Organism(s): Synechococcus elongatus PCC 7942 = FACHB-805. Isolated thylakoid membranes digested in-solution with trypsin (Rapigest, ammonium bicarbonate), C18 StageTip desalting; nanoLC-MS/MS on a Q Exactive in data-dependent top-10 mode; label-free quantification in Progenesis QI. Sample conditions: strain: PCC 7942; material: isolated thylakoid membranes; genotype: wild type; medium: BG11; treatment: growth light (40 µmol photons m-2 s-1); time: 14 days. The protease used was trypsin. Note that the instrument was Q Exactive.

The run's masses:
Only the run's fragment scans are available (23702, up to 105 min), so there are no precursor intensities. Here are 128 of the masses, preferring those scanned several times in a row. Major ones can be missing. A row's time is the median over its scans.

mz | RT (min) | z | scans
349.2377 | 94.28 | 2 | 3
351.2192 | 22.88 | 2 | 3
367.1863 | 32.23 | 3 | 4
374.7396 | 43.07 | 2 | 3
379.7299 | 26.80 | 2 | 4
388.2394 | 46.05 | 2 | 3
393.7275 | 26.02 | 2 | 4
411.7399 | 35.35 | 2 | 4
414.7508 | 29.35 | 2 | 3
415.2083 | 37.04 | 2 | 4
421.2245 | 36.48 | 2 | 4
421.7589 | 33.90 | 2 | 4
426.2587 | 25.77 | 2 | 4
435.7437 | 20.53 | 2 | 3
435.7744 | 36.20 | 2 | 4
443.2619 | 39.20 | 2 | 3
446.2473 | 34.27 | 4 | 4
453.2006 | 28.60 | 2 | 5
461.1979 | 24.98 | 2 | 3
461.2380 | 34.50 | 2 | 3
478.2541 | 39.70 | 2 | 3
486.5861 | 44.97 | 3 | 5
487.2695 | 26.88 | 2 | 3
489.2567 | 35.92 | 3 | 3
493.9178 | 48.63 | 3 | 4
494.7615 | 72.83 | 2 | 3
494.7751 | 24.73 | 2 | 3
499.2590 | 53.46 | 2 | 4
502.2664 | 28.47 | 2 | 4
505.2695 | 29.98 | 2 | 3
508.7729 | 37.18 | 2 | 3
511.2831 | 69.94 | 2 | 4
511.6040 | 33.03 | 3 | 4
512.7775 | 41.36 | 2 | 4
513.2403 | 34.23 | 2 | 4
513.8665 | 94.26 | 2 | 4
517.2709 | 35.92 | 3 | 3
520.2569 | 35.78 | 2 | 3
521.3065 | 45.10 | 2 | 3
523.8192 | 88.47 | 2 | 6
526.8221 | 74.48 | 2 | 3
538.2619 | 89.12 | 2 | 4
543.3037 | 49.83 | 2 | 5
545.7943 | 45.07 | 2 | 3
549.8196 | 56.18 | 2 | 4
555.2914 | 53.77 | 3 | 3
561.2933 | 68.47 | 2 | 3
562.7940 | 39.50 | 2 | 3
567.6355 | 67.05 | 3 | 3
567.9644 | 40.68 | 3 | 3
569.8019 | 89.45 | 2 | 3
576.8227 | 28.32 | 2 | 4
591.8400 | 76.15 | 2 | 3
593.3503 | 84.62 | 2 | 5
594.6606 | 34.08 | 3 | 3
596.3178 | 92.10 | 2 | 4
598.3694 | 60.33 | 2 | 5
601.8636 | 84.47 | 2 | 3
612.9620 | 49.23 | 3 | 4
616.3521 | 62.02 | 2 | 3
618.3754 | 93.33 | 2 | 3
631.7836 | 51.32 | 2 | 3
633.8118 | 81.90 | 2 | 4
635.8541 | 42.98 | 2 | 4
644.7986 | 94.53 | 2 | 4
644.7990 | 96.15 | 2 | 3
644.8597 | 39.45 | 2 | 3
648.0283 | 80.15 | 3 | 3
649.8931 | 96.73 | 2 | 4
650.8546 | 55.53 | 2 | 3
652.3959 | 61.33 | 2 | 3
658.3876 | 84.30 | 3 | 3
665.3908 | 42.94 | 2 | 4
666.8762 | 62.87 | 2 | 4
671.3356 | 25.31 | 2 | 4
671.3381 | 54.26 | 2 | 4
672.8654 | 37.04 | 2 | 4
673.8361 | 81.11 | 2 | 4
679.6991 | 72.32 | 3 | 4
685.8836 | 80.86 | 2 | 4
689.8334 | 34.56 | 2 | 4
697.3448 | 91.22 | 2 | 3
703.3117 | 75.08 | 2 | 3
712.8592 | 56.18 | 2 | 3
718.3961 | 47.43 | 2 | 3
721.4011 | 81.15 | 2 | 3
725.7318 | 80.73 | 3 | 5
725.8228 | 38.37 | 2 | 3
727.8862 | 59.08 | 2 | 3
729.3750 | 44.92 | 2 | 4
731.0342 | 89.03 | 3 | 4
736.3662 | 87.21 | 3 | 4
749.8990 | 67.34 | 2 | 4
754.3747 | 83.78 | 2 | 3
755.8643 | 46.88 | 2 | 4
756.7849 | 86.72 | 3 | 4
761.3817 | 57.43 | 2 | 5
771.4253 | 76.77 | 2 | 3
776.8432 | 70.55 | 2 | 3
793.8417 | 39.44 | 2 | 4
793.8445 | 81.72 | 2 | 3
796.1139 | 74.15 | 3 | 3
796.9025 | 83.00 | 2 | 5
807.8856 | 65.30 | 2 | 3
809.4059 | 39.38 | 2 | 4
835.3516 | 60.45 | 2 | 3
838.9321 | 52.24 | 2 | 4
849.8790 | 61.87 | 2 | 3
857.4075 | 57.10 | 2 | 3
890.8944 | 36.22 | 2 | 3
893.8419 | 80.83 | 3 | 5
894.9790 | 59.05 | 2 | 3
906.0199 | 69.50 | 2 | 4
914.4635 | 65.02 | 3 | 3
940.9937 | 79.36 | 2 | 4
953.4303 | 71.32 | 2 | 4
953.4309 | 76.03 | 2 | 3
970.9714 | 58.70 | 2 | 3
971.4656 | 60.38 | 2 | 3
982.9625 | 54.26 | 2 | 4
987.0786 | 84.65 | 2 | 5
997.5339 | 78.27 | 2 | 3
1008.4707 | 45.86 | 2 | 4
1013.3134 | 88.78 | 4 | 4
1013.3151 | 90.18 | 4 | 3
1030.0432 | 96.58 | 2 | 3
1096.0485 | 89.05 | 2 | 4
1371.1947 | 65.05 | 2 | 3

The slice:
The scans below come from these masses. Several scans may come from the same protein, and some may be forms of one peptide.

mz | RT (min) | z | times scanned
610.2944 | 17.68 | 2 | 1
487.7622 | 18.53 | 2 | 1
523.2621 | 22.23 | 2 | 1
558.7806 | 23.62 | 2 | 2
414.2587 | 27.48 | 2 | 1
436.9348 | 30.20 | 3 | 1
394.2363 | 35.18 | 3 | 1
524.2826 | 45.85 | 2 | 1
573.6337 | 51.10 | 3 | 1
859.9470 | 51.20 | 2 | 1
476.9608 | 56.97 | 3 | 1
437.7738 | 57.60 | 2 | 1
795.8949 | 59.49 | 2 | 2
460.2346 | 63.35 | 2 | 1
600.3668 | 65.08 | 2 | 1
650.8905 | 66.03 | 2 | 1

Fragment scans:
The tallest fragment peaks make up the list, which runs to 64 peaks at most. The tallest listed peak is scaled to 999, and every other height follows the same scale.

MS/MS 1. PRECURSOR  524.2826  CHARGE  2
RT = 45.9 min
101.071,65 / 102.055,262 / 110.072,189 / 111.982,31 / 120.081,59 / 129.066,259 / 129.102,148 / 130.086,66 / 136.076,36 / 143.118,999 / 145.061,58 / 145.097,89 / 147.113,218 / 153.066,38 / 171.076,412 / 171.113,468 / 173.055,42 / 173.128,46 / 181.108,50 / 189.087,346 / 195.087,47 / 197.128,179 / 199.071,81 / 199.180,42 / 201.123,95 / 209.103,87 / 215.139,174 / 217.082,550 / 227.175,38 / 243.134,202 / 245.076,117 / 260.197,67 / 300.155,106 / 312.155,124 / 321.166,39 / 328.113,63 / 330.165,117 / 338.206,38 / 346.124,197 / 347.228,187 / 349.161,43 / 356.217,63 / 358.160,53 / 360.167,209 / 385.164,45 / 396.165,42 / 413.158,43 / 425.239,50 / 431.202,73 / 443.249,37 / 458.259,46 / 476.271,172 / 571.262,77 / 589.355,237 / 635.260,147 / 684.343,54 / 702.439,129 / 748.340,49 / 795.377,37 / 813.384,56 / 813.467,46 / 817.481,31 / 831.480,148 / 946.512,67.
ID: TDEILESLK 0.99
Protein: Large ribosomal subunit protein bL12 (rplL, Q31QK6)
Ion assignments:
m/z 147.11: y1
m/z 260.20: y2
m/z 347.23: y3
m/z 476.27: y4
m/z 589.36: y5
m/z 702.44: y6
m/z 831.48: y7
m/z 946.51: y8
m/z 217.08: b2
m/z 346.12: b3
m/z 129.10: y1-H2O
m/z 130.09: y1-NH3
m/z 458.26: y4-H2O
m/z 813.47: y7-H2O
m/z 199.07: b2-H2O
m/z 328.11: b3-H2O
m/z 189.09: a2
m/z 312.16: internal LES-H2O
m/z 330.17: internal LES
m/z 338.21: internal EIL-H2O
m/z 356.22: internal EIL
m/z 358.16: internal DEI
m/z 443.25: internal ILES
m/z 102.06: immonium E

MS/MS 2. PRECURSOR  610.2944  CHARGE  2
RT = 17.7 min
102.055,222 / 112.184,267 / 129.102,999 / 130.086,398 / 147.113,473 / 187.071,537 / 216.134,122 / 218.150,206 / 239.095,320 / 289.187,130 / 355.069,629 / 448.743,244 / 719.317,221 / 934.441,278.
ID: EGVSKDDAEAAK 0.99
Protein: Large ribosomal subunit protein bL12 (rplL, Q31QK6)
Ion assignments:
m/z 147.11: y1
m/z 218.15: y2
m/z 289.19: y3
m/z 719.32: y7
m/z 934.44: y9
m/z 187.07: b2
m/z 129.10: y1-H2O
m/z 130.09: y1-NH3
m/z 102.06: a1
m/z 216.13: internal SK

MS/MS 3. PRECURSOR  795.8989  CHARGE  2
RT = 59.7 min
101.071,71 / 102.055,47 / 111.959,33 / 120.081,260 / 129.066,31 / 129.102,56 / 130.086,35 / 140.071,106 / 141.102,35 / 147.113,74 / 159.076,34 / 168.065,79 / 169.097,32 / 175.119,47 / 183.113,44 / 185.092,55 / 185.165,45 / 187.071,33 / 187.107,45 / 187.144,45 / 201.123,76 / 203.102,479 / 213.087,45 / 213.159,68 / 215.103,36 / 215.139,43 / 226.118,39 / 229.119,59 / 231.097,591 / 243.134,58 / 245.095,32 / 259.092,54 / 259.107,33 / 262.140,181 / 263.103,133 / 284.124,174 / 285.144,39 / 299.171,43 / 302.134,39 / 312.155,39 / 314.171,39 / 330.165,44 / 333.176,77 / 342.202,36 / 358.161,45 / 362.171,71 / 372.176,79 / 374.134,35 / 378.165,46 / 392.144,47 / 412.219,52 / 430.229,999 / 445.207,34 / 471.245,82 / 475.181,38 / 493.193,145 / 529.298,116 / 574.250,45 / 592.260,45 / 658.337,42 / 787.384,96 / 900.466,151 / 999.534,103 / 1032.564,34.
ID: TEFDVVLEEVPADK 0.99
Protein: Large ribosomal subunit protein bL12 (rplL, Q31QK6)
Ion assignments:
m/z 147.11: y1
m/z 262.14: y2
m/z 333.18: y3
m/z 430.23: y4
m/z 529.30: y5
m/z 658.34: y6
m/z 787.38: y7
m/z 900.47: y8
m/z 999.53: y9
m/z 231.10: b2
m/z 378.17: b3
m/z 493.19: b4
m/z 592.26: b5
m/z 129.10: y1-H2O
m/z 130.09: y1-NH3
m/z 412.22: y4-H2O
m/z 213.09: b2-H2O
m/z 475.18: b4-H2O
m/z 574.25: b5-H2O
m/z 203.10: a2
m/z 141.10: internal PA-CO
m/z 159.08: internal AD-CO
m/z 169.10: internal PA
m/z 185.17: internal VL-CO
m/z 187.07: internal AD
m/z 187.11: internal DV-CO
m/z 201.12: internal EV-CO
m/z 213.16: internal VL
m/z 215.10: internal DV
m/z 215.14: internal LE-CO
m/z 229.12: internal EV
m/z 243.13: internal LE
m/z 259.09: internal EE
m/z 263.10: internal FD
m/z 284.12: internal PAD
m/z 314.17: internal DVV
m/z 342.20: internal VLE
m/z 358.16: internal EEV
m/z 362.17: internal FDV
m/z 372.18: internal LEE
m/z 374.13: internal EFD-H2O
m/z 392.14: internal EFD
m/z 471.25: internal VLEE
m/z 102.06: immonium E
m/z 120.08: immonium F

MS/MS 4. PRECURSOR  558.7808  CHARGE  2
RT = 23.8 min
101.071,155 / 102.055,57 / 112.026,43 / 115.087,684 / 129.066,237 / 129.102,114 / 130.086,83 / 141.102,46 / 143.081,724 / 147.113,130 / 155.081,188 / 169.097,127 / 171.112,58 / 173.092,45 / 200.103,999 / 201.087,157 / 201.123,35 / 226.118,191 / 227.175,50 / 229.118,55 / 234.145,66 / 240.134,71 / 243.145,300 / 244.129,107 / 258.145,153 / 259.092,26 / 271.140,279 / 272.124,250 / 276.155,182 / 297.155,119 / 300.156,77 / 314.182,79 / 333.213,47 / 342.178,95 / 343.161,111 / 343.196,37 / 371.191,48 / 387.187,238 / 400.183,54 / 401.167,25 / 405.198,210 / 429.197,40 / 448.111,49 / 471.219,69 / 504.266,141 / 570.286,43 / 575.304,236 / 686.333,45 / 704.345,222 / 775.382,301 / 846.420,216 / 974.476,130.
ID: AAGAAAEAVEEK 0.99
Protein: Large ribosomal subunit protein bL12 (rplL, Q31QK6)
Ion assignments:
m/z 147.11: y1
m/z 276.16: y2
m/z 405.20: y3
m/z 504.27: y4
m/z 575.30: y5
m/z 704.35: y6
m/z 775.38: y7
m/z 846.42: y8
m/z 974.48: y10
m/z 143.08: b2
m/z 200.10: b3
m/z 271.14: b4
m/z 342.18: b5
m/z 129.10: y1-H2O
m/z 130.09: y1-NH3
m/z 258.15: y2-H2O
m/z 387.19: y3-H2O
m/z 686.33: y6-H2O
m/z 115.09: a2
m/z 243.15: a4
m/z 314.18: a5
m/z 101.07: internal AG-CO
m/z 129.07: internal AG
m/z 171.11: internal AV
m/z 173.09: internal AE-CO
m/z 201.09: internal AE
m/z 201.12: internal VE-CO
m/z 229.12: internal VE
m/z 259.09: internal EE
m/z 272.12: internal AAE
m/z 300.16: internal EAV
m/z 343.16: internal AAAE
m/z 371.19: internal AEAV
m/z 429.20: internal EAVE
m/z 102.06: immonium E

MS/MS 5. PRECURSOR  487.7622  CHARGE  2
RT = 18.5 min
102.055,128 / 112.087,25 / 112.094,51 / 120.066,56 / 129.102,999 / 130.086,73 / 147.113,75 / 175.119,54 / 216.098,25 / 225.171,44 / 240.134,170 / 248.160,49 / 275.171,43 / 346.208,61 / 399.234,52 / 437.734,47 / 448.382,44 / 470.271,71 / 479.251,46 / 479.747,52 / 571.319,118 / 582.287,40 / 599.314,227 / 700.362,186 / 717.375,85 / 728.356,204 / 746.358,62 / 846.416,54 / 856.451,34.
ID: KELEEAGAK 0.99
Protein: Large ribosomal subunit protein bL12 (rplL, Q31QK6)
Ion assignments:
m/z 147.11: y1
m/z 275.17: y3
m/z 346.21: y4
m/z 717.38: y7
m/z 846.42: y8
m/z 129.10: y1-H2O
m/z 130.09: y1-NH3
m/z 240.13: b2-H2O
m/z 479.25: prec-NH3++
m/z 102.06: immonium E

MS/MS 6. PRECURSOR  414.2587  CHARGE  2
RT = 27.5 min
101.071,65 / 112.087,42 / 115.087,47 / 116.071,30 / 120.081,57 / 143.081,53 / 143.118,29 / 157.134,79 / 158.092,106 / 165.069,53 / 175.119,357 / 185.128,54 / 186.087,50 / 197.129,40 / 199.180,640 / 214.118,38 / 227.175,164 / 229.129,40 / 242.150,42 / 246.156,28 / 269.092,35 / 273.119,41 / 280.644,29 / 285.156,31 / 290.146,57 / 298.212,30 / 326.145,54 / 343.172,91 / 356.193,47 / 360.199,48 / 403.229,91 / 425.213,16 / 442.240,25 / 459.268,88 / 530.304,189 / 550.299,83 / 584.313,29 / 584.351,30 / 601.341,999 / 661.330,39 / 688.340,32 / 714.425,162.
ID: LLAGQAVR 0.95
Protein: DnaK protein-like (Synpcc7942_0111, Q31S26)
Ion assignments:
m/z 175.12: y1
m/z 530.30: y5
m/z 601.34: y6
m/z 714.43: y7
m/z 227.18: b2
m/z 298.21: b3
m/z 158.09: y1-NH3
m/z 584.31: y6-NH3
m/z 199.18: a2
m/z 157.13: internal LA-CO
m/z 185.13: internal LA
m/z 186.09: internal GQ
m/z 242.15: internal LAG
m/z 356.19: internal GQAV
m/z 101.07: immonium Q
m/z 112.09: immonium R-NH3

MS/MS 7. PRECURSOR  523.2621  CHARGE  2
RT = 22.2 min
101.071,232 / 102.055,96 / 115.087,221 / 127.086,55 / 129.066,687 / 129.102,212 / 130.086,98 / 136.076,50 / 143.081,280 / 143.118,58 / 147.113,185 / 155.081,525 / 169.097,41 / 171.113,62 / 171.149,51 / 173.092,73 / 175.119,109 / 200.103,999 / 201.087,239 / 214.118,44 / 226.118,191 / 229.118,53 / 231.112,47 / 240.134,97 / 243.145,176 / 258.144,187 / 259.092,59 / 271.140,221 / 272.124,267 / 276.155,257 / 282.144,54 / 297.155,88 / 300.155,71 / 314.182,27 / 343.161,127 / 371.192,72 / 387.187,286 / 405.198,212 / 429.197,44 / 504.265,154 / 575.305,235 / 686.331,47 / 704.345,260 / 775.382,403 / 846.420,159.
Relative to scan 4, this peptide measures about 71.04 Da lighter. Shared peaks include scan 4's y1, y2, y3, y4, y5, y6, y7 and y8. Shifted by that mass: scan 4's b3 to 129.07 (b2 here), b4 to 200.10 (b3 here), b5 to 271.14 (b4 here).
ID: AGAAAEAVEEK 0.99
Protein: Large ribosomal subunit protein bL12 (rplL, Q31QK6)
Ion assignments:
m/z 147.11: y1
m/z 276.16: y2
m/z 405.20: y3
m/z 504.27: y4
m/z 575.31: y5
m/z 704.35: y6
m/z 775.38: y7
m/z 846.42: y8
m/z 129.07: b2
m/z 200.10: b3
m/z 271.14: b4
m/z 129.10: y1-H2O
m/z 130.09: y1-NH3
m/z 258.14: y2-H2O
m/z 387.19: y3-H2O
m/z 686.33: y6-H2O
m/z 101.07: a2
m/z 243.15: a4
m/z 115.09: internal AA-CO
m/z 143.08: internal AA
m/z 143.12: internal AV-CO
m/z 171.11: internal AV
m/z 173.09: internal AE-CO
m/z 201.09: internal AE
m/z 214.12: internal AAA
m/z 229.12: internal VE
m/z 259.09: internal EE
m/z 272.12: internal AAE
m/z 282.14: internal EAV-H2O
m/z 300.16: internal EAV
m/z 343.16: internal AAAE
m/z 371.19: internal AEAV
m/z 429.20: internal EAVE
m/z 102.06: immonium E

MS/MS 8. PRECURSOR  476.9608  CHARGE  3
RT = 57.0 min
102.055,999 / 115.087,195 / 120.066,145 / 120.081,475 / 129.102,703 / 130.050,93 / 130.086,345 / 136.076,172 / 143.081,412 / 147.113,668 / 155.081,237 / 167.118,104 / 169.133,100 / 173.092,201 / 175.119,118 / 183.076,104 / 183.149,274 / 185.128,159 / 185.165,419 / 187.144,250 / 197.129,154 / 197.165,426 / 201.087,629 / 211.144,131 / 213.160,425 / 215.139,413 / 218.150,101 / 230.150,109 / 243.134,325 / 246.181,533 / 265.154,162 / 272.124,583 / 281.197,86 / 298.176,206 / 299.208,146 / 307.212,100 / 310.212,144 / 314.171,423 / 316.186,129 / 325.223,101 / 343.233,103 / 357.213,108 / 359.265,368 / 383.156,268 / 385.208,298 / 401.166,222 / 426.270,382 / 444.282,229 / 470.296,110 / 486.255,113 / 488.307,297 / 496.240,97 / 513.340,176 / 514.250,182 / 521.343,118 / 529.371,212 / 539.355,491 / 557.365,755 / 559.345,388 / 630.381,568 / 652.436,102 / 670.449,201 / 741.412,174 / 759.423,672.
ID: KTLTLLEAAELVK 0.99
Protein: Large ribosomal subunit protein bL12 (rplL, Q31QK6)
Ion assignments:
m/z 147.11: y1
m/z 246.18: y2
m/z 359.27: y3
m/z 488.31: y4
m/z 559.35: y5
m/z 630.38: y6
m/z 759.42: y7
m/z 230.15: b2
m/z 343.23: b3
m/z 444.28: b4
m/z 557.37: b5
m/z 670.45: b6
m/z 129.10: y1-H2O
m/z 130.09: y1-NH3
m/z 470.30: y4-H2O
m/z 741.41: y7-H2O
m/z 325.22: b3-H2O
m/z 426.27: b4-H2O
m/z 539.36: b5-H2O
m/z 652.44: b6-H2O
m/z 529.37: a5
m/z 272.12: internal EAA
m/z 298.18: internal TLT-H2O
m/z 314.17: internal LEA
m/z 316.19: internal TLT
m/z 385.21: internal LEAA
m/z 401.17: internal EAAE
m/z 102.06: immonium E

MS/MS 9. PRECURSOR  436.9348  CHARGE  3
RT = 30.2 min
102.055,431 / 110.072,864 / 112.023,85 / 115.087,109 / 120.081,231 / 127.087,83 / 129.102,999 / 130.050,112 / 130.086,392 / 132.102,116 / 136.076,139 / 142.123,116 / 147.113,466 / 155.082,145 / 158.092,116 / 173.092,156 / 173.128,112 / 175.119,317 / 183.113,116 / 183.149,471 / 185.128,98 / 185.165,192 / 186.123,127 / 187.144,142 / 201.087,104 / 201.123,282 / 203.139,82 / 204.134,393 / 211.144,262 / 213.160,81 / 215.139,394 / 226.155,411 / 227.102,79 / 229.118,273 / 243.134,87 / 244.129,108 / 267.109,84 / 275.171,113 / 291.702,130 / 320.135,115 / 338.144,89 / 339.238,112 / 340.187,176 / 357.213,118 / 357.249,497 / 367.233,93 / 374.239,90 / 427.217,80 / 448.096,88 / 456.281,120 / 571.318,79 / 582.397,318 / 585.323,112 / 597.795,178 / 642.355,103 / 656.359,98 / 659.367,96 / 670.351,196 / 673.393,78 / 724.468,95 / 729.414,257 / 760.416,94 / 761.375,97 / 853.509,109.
ID: KDLVEAAPKPIK 0.99
Protein: Large ribosomal subunit protein bL12 (rplL, Q31QK6)
Ion assignments:
m/z 147.11: y1
m/z 357.25: y3
m/z 582.40: y5
m/z 291.70: y5++
m/z 724.47: y7
m/z 853.51: y8
m/z 244.13: b2
m/z 357.21: b3
m/z 456.28: b4
m/z 585.32: b5
m/z 656.36: b6
m/z 129.10: y1-H2O
m/z 130.09: y1-NH3
m/z 339.24: y3-H2O
m/z 227.10: b2-NH3
m/z 340.19: b3-NH3
m/z 102.06: immonium E

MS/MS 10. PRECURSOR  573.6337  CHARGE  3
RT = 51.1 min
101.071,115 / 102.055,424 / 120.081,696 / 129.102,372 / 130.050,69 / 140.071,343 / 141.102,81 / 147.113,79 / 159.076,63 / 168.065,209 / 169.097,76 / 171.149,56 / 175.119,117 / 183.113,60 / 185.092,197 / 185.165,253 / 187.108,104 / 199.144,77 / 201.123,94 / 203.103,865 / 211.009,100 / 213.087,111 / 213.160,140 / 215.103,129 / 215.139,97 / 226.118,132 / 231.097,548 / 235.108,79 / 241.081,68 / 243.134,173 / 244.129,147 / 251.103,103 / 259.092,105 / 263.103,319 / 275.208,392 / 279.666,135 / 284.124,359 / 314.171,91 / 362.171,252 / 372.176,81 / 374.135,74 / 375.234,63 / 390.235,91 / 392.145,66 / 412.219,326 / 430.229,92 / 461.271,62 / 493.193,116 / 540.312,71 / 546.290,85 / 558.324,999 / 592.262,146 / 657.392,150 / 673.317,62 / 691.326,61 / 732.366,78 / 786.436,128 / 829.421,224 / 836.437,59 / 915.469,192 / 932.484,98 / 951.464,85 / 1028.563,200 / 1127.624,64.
Relative to scan 3, the neutral mass is about 128.10 Da heavier. The peaks in common include scan 3's b2, b4, b5 and y1. Shifted by that mass: that scan's y2 to 390.24 (y3 here), y3 to 461.27 (y4 here), y4 to 558.32 (y5 here), y5 to 657.39 (y6 here), y6 to 786.44 (y7 here).
ID: TEFDVVLEEVPADKK 0.99
Protein: Large ribosomal subunit protein bL12 (rplL, Q31QK6)
Ion assignments:
m/z 147.11: y1
m/z 275.21: y2
m/z 390.24: y3
m/z 461.27: y4
m/z 558.32: y5
m/z 279.67: y5++
m/z 657.39: y6
m/z 786.44: y7
m/z 915.47: y8
m/z 1028.56: y9
m/z 1127.62: y10
m/z 231.10: b2
m/z 493.19: b4
m/z 592.26: b5
m/z 691.33: b6
m/z 129.10: y1-H2O
m/z 187.11: y3-NH3++
m/z 540.31: y5-H2O
m/z 213.09: b2-H2O
m/z 673.32: b6-H2O
m/z 203.10: a2
m/z 141.10: internal PA-CO
m/z 169.10: internal PA
m/z 171.15: internal VV-CO
m/z 185.17: internal VL-CO
m/z 199.14: internal VV
m/z 213.16: internal VL
m/z 215.10: internal DV
m/z 215.14: internal LE-CO
m/z 235.11: internal FD-CO
m/z 241.08: internal EE-H2O
m/z 243.13: internal LE
m/z 244.13: internal DK
m/z 259.09: internal EE
m/z 263.10: internal FD
m/z 284.12: internal PAD
m/z 314.17: internal DVV
m/z 362.17: internal FDV
m/z 372.18: internal LEE
m/z 374.14: internal EFD-H2O
m/z 392.15: internal EFD
m/z 412.22: internal PADK
m/z 102.06: immonium E
m/z 120.08: immonium F

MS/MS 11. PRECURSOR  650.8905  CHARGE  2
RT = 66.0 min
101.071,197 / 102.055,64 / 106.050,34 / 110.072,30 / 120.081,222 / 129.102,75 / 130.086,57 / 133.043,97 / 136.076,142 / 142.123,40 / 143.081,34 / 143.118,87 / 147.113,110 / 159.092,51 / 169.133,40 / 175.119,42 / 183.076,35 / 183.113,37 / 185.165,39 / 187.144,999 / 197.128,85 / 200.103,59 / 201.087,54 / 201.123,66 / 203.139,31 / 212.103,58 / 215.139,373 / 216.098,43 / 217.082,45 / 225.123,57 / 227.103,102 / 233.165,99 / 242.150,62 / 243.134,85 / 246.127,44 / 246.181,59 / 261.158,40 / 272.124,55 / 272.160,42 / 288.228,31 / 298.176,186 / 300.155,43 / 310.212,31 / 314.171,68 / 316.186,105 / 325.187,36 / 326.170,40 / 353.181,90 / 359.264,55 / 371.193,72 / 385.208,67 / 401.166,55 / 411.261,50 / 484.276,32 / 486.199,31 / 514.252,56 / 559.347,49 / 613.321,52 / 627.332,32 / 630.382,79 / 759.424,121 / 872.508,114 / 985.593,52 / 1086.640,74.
Relative to scan 8, this peptide measures about 128.09 Da lighter. Shared peaks include scan 8's y1, y2, y3, y5, y6 and y7. Shifted by that mass: scan 8's b3 to 215.14 (b2 here), b4 to 316.19 (b3 here).
ID: TLTLLEAAELVK 0.99
Protein: Large ribosomal subunit protein bL12 (rplL, Q31QK6)
Ion assignments:
m/z 147.11: y1
m/z 246.18: y2
m/z 359.26: y3
m/z 559.35: y5
m/z 630.38: y6
m/z 759.42: y7
m/z 872.51: y8
m/z 985.59: y9
m/z 1086.64: y10
m/z 215.14: b2
m/z 316.19: b3
m/z 129.10: y1-H2O
m/z 130.09: y1-NH3
m/z 197.13: b2-H2O
m/z 298.18: b3-H2O
m/z 411.26: b4-H2O
m/z 187.14: a2
m/z 143.08: internal AA
m/z 183.08: internal EA-H2O
m/z 201.09: internal EA
m/z 225.12: internal LE-H2O
m/z 243.13: internal LE
m/z 272.12: internal EAA
m/z 314.17: internal LEA
m/z 385.21: internal LEAA
m/z 401.17: internal EAAE
m/z 102.06: immonium E

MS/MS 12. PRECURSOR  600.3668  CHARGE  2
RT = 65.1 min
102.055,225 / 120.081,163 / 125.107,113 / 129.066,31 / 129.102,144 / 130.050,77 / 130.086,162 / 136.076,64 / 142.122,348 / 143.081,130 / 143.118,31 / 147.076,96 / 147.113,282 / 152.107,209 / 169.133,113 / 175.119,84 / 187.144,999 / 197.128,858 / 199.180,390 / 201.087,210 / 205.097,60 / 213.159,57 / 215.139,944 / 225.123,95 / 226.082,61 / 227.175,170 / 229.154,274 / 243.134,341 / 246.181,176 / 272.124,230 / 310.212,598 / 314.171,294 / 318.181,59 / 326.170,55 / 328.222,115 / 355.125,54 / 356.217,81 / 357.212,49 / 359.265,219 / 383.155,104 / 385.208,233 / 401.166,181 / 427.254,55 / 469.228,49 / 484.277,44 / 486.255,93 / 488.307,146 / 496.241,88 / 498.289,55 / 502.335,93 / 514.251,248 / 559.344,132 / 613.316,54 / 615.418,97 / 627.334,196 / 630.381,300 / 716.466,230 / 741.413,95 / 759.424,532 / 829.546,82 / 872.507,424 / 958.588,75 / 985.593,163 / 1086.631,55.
Relative to scan 11, this peptide measures about 101.05 Da lighter. Shared peaks include scan 11's y2, y3, y5, y6, y7, y8, y9 and y10. Moved by the same mass: scan 11's b3 to 215.14 (b2 here).
ID: LTLLEAAELVK 0.99
Protein: Large ribosomal subunit protein bL12 (rplL, Q31QK6)
Ion assignments:
m/z 147.11: y1
m/z 246.18: y2
m/z 359.27: y3
m/z 488.31: y4
m/z 559.34: y5
m/z 630.38: y6
m/z 759.42: y7
m/z 872.51: y8
m/z 985.59: y9
m/z 1086.63: y10
m/z 215.14: b2
m/z 328.22: b3
m/z 129.10: y1-H2O
m/z 130.09: y1-NH3
m/z 229.15: y2-NH3
m/z 741.41: y7-H2O
m/z 197.13: b2-H2O
m/z 310.21: b3-H2O
m/z 187.14: a2
m/z 143.08: internal AA
m/z 199.18: internal LL-CO
m/z 201.09: internal EA
m/z 213.16: internal LV
m/z 225.12: internal LE-H2O
m/z 227.18: internal LL
m/z 243.13: internal LE
m/z 272.12: internal EAA
m/z 314.17: internal LEA
m/z 356.22: internal LLE
m/z 385.21: internal LEAA
m/z 401.17: internal EAAE
m/z 427.25: internal LLEA
m/z 102.06: immonium E

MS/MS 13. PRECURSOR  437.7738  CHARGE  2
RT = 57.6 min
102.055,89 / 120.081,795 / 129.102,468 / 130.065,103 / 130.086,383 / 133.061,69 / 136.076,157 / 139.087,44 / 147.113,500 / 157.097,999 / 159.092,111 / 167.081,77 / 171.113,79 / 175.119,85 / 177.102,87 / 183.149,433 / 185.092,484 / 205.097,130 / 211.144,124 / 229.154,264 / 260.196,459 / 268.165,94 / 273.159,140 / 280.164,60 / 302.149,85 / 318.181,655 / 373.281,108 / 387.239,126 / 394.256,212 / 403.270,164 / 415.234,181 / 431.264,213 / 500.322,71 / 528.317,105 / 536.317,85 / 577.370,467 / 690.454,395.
ID: SPLGFILK 0.95
Protein: DnaK protein-like (Synpcc7942_0111, Q31S26)
Ion assignments:
m/z 147.11: y1
m/z 260.20: y2
m/z 373.28: y3
m/z 577.37: y5
m/z 690.45: y6
m/z 394.26: y7++
m/z 185.09: b2
m/z 129.10: y1-H2O
m/z 130.09: y1-NH3
m/z 167.08: b2-H2O
m/z 280.16: b3-H2O
m/z 157.10: a2
m/z 171.11: internal LG
m/z 177.10: internal GF-CO
m/z 183.15: internal PL-CO
m/z 205.10: internal GF
m/z 211.14: internal PL
m/z 268.17: internal PLG
m/z 318.18: internal LGF
m/z 415.23: internal PLGF
m/z 431.26: internal LGFI
m/z 528.32: internal PLGFI
m/z 120.08: immonium F

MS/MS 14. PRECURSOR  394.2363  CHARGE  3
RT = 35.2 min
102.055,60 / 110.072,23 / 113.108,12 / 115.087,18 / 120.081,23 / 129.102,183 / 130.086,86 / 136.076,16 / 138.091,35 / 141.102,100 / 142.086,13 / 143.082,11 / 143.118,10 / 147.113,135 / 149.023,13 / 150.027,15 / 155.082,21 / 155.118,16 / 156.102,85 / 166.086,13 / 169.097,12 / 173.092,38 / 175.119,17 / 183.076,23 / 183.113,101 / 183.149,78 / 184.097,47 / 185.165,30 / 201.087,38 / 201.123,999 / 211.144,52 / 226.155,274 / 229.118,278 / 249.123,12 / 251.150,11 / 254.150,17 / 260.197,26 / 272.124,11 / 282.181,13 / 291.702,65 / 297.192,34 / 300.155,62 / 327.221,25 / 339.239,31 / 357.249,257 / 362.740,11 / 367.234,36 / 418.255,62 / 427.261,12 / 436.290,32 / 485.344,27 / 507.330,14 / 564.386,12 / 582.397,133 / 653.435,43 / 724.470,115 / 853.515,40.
Compared with scan 9, the neutral mass is about 128.10 Da lighter. Recurring here: scan 9's y1, y3, y5, y5++, y7 and y8. Moved by the same mass: that scan's b3 to 229.12 (b2 here).
ID: DLVEAAPKPIK 0.99
Protein: Large ribosomal subunit protein bL12 (rplL, Q31QK6)
Ion assignments:
m/z 147.11: y1
m/z 260.20: y2
m/z 357.25: y3
m/z 485.34: y4
m/z 582.40: y5
m/z 291.70: y5++
m/z 653.44: y6
m/z 327.22: y6++
m/z 724.47: y7
m/z 362.74: y7++
m/z 853.52: y8
m/z 427.26: y8++
m/z 229.12: b2
m/z 129.10: y1-H2O
m/z 130.09: y1-NH3
m/z 339.24: y3-H2O
m/z 418.26: y8-H2O++
m/z 201.12: a2
m/z 115.09: internal AA-CO
m/z 141.10: internal AP-CO
m/z 143.08: internal AA
m/z 169.10: internal AP
m/z 173.09: internal EA-CO
m/z 183.08: internal EA-H2O
m/z 183.15: internal PI-CO
m/z 201.09: internal EA
m/z 211.14: internal PI
m/z 226.16: internal PK
m/z 272.12: internal EAA
m/z 297.19: internal APK
m/z 300.16: internal VEA
m/z 436.29: internal PKPI
m/z 102.06: immonium E

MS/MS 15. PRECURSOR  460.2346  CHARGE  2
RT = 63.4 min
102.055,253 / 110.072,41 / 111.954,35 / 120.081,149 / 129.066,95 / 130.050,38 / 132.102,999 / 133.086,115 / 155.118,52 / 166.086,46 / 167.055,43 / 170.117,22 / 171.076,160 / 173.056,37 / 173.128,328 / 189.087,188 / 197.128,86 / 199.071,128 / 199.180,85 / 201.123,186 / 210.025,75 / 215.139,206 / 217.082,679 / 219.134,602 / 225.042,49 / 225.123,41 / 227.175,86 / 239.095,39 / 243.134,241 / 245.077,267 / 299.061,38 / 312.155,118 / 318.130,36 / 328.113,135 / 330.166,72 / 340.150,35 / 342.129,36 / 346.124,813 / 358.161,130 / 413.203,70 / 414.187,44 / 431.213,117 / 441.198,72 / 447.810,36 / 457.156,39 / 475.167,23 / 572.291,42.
Against scan 1, the neutral mass is about 128.10 Da lighter. The peaks in common include scan 1's b2 and b3. Shifted by that mass: scan 1's y2 to 132.10 (y1 here), y3 to 219.13 (y2 here).
ID: TDEILESL 0.98
Protein: Large ribosomal subunit protein bL12 (rplL, Q31QK6)
Ion assignments:
m/z 132.10: y1
m/z 219.13: y2
m/z 217.08: b2
m/z 346.12: b3
m/z 572.29: b5
m/z 201.12: y2-H2O
m/z 330.17: y3-H2O
m/z 199.07: b2-H2O
m/z 328.11: b3-H2O
m/z 441.20: b4-H2O
m/z 189.09: a2
m/z 318.13: a3
m/z 199.18: internal IL-CO
m/z 215.14: internal EI-CO
m/z 225.12: internal EI-H2O
m/z 227.18: internal IL
m/z 243.13: internal EI
m/z 245.08: internal DE
m/z 340.15: internal DEI-H2O
m/z 358.16: internal DEI
m/z 102.06: immonium E

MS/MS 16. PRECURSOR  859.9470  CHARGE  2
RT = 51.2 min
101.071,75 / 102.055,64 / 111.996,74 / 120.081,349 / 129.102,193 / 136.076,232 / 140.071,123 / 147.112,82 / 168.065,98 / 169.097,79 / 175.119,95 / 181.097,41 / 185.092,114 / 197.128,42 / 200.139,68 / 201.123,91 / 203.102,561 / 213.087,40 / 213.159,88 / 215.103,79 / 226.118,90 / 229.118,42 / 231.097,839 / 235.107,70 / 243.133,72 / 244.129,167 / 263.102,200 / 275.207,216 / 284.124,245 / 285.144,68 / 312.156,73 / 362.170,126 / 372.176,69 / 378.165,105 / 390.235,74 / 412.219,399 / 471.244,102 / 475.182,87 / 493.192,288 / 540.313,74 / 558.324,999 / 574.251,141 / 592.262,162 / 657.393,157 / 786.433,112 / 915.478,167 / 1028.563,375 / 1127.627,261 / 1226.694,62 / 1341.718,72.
Same neutral mass as scan 10, in a different charge state and at about the same time. The peaks in common include scan 10's y2, y3, y5, y6, y7, y8, y9 and y10.
ID: TEFDVVLEEVPADKK 0.99
Protein: Large ribosomal subunit protein bL12 (rplL, Q31QK6)
Ion assignments:
m/z 147.11: y1
m/z 275.21: y2
m/z 390.24: y3
m/z 558.32: y5
m/z 657.39: y6
m/z 786.43: y7
m/z 915.48: y8
m/z 1028.56: y9
m/z 1127.63: y10
m/z 1226.69: y11
m/z 1341.72: y12
m/z 231.10: b2
m/z 378.17: b3
m/z 493.19: b4
m/z 592.26: b5
m/z 129.10: y1-H2O
m/z 540.31: y5-H2O
m/z 213.09: b2-H2O
m/z 475.18: b4-H2O
m/z 574.25: b5-H2O
m/z 203.10: a2
m/z 169.10: internal PA
m/z 197.13: internal VP
m/z 201.12: internal EV-CO
m/z 213.16: internal VL
m/z 215.10: internal DV
m/z 229.12: internal EV
m/z 235.11: internal FD-CO
m/z 243.13: internal LE
m/z 244.13: internal DK
m/z 263.10: internal FD
m/z 284.12: internal PAD
m/z 362.17: internal FDV
m/z 372.18: internal LEE
m/z 412.22: internal PADK
m/z 471.24: internal VLEE
m/z 102.06: immonium E
m/z 120.08: immonium F

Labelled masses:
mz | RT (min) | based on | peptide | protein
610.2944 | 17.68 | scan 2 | EGVSKDDAEAAK | rplL
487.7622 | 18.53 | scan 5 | KELEEAGAK | rplL
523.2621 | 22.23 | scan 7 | AGAAAEAVEEK | rplL
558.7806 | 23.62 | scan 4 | AAGAAAEAVEEK | rplL
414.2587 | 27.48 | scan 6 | LLAGQAVR | DnaK protein-like (Q31S26)
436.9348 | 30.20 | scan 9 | KDLVEAAPKPIK | rplL
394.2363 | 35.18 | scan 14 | DLVEAAPKPIK | rplL
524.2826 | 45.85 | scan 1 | TDEILESLK | rplL
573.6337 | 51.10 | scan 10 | TEFDVVLEEVPADKK | rplL
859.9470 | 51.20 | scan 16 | TEFDVVLEEVPADKK | rplL
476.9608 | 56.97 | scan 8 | KTLTLLEAAELVK | rplL
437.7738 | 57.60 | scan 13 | SPLGFILK | DnaK protein-like (Q31S26)
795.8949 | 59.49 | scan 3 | TEFDVVLEEVPADK | rplL
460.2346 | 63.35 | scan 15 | TDEILESL | rplL
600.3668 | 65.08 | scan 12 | LTLLEAAELVK | rplL
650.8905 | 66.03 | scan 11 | TLTLLEAAELVK | rplL

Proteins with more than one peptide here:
- Scans 1, 2, 3, 4, 5, 7, 8, 9, 10, 11, 12, 14, 15 and 16: 13 peptides of Large ribosomal subunit protein bL12 (rplL, Q31QK6). These scans cover residues 5-25, 47-73 and 92-124 of its 128 residues.
- Scans 6 and 13: 2 peptides of DnaK protein-like (Synpcc7942_0111, Q31S26). These scans cover residues 57-64 and 202-209 of its 531 residues.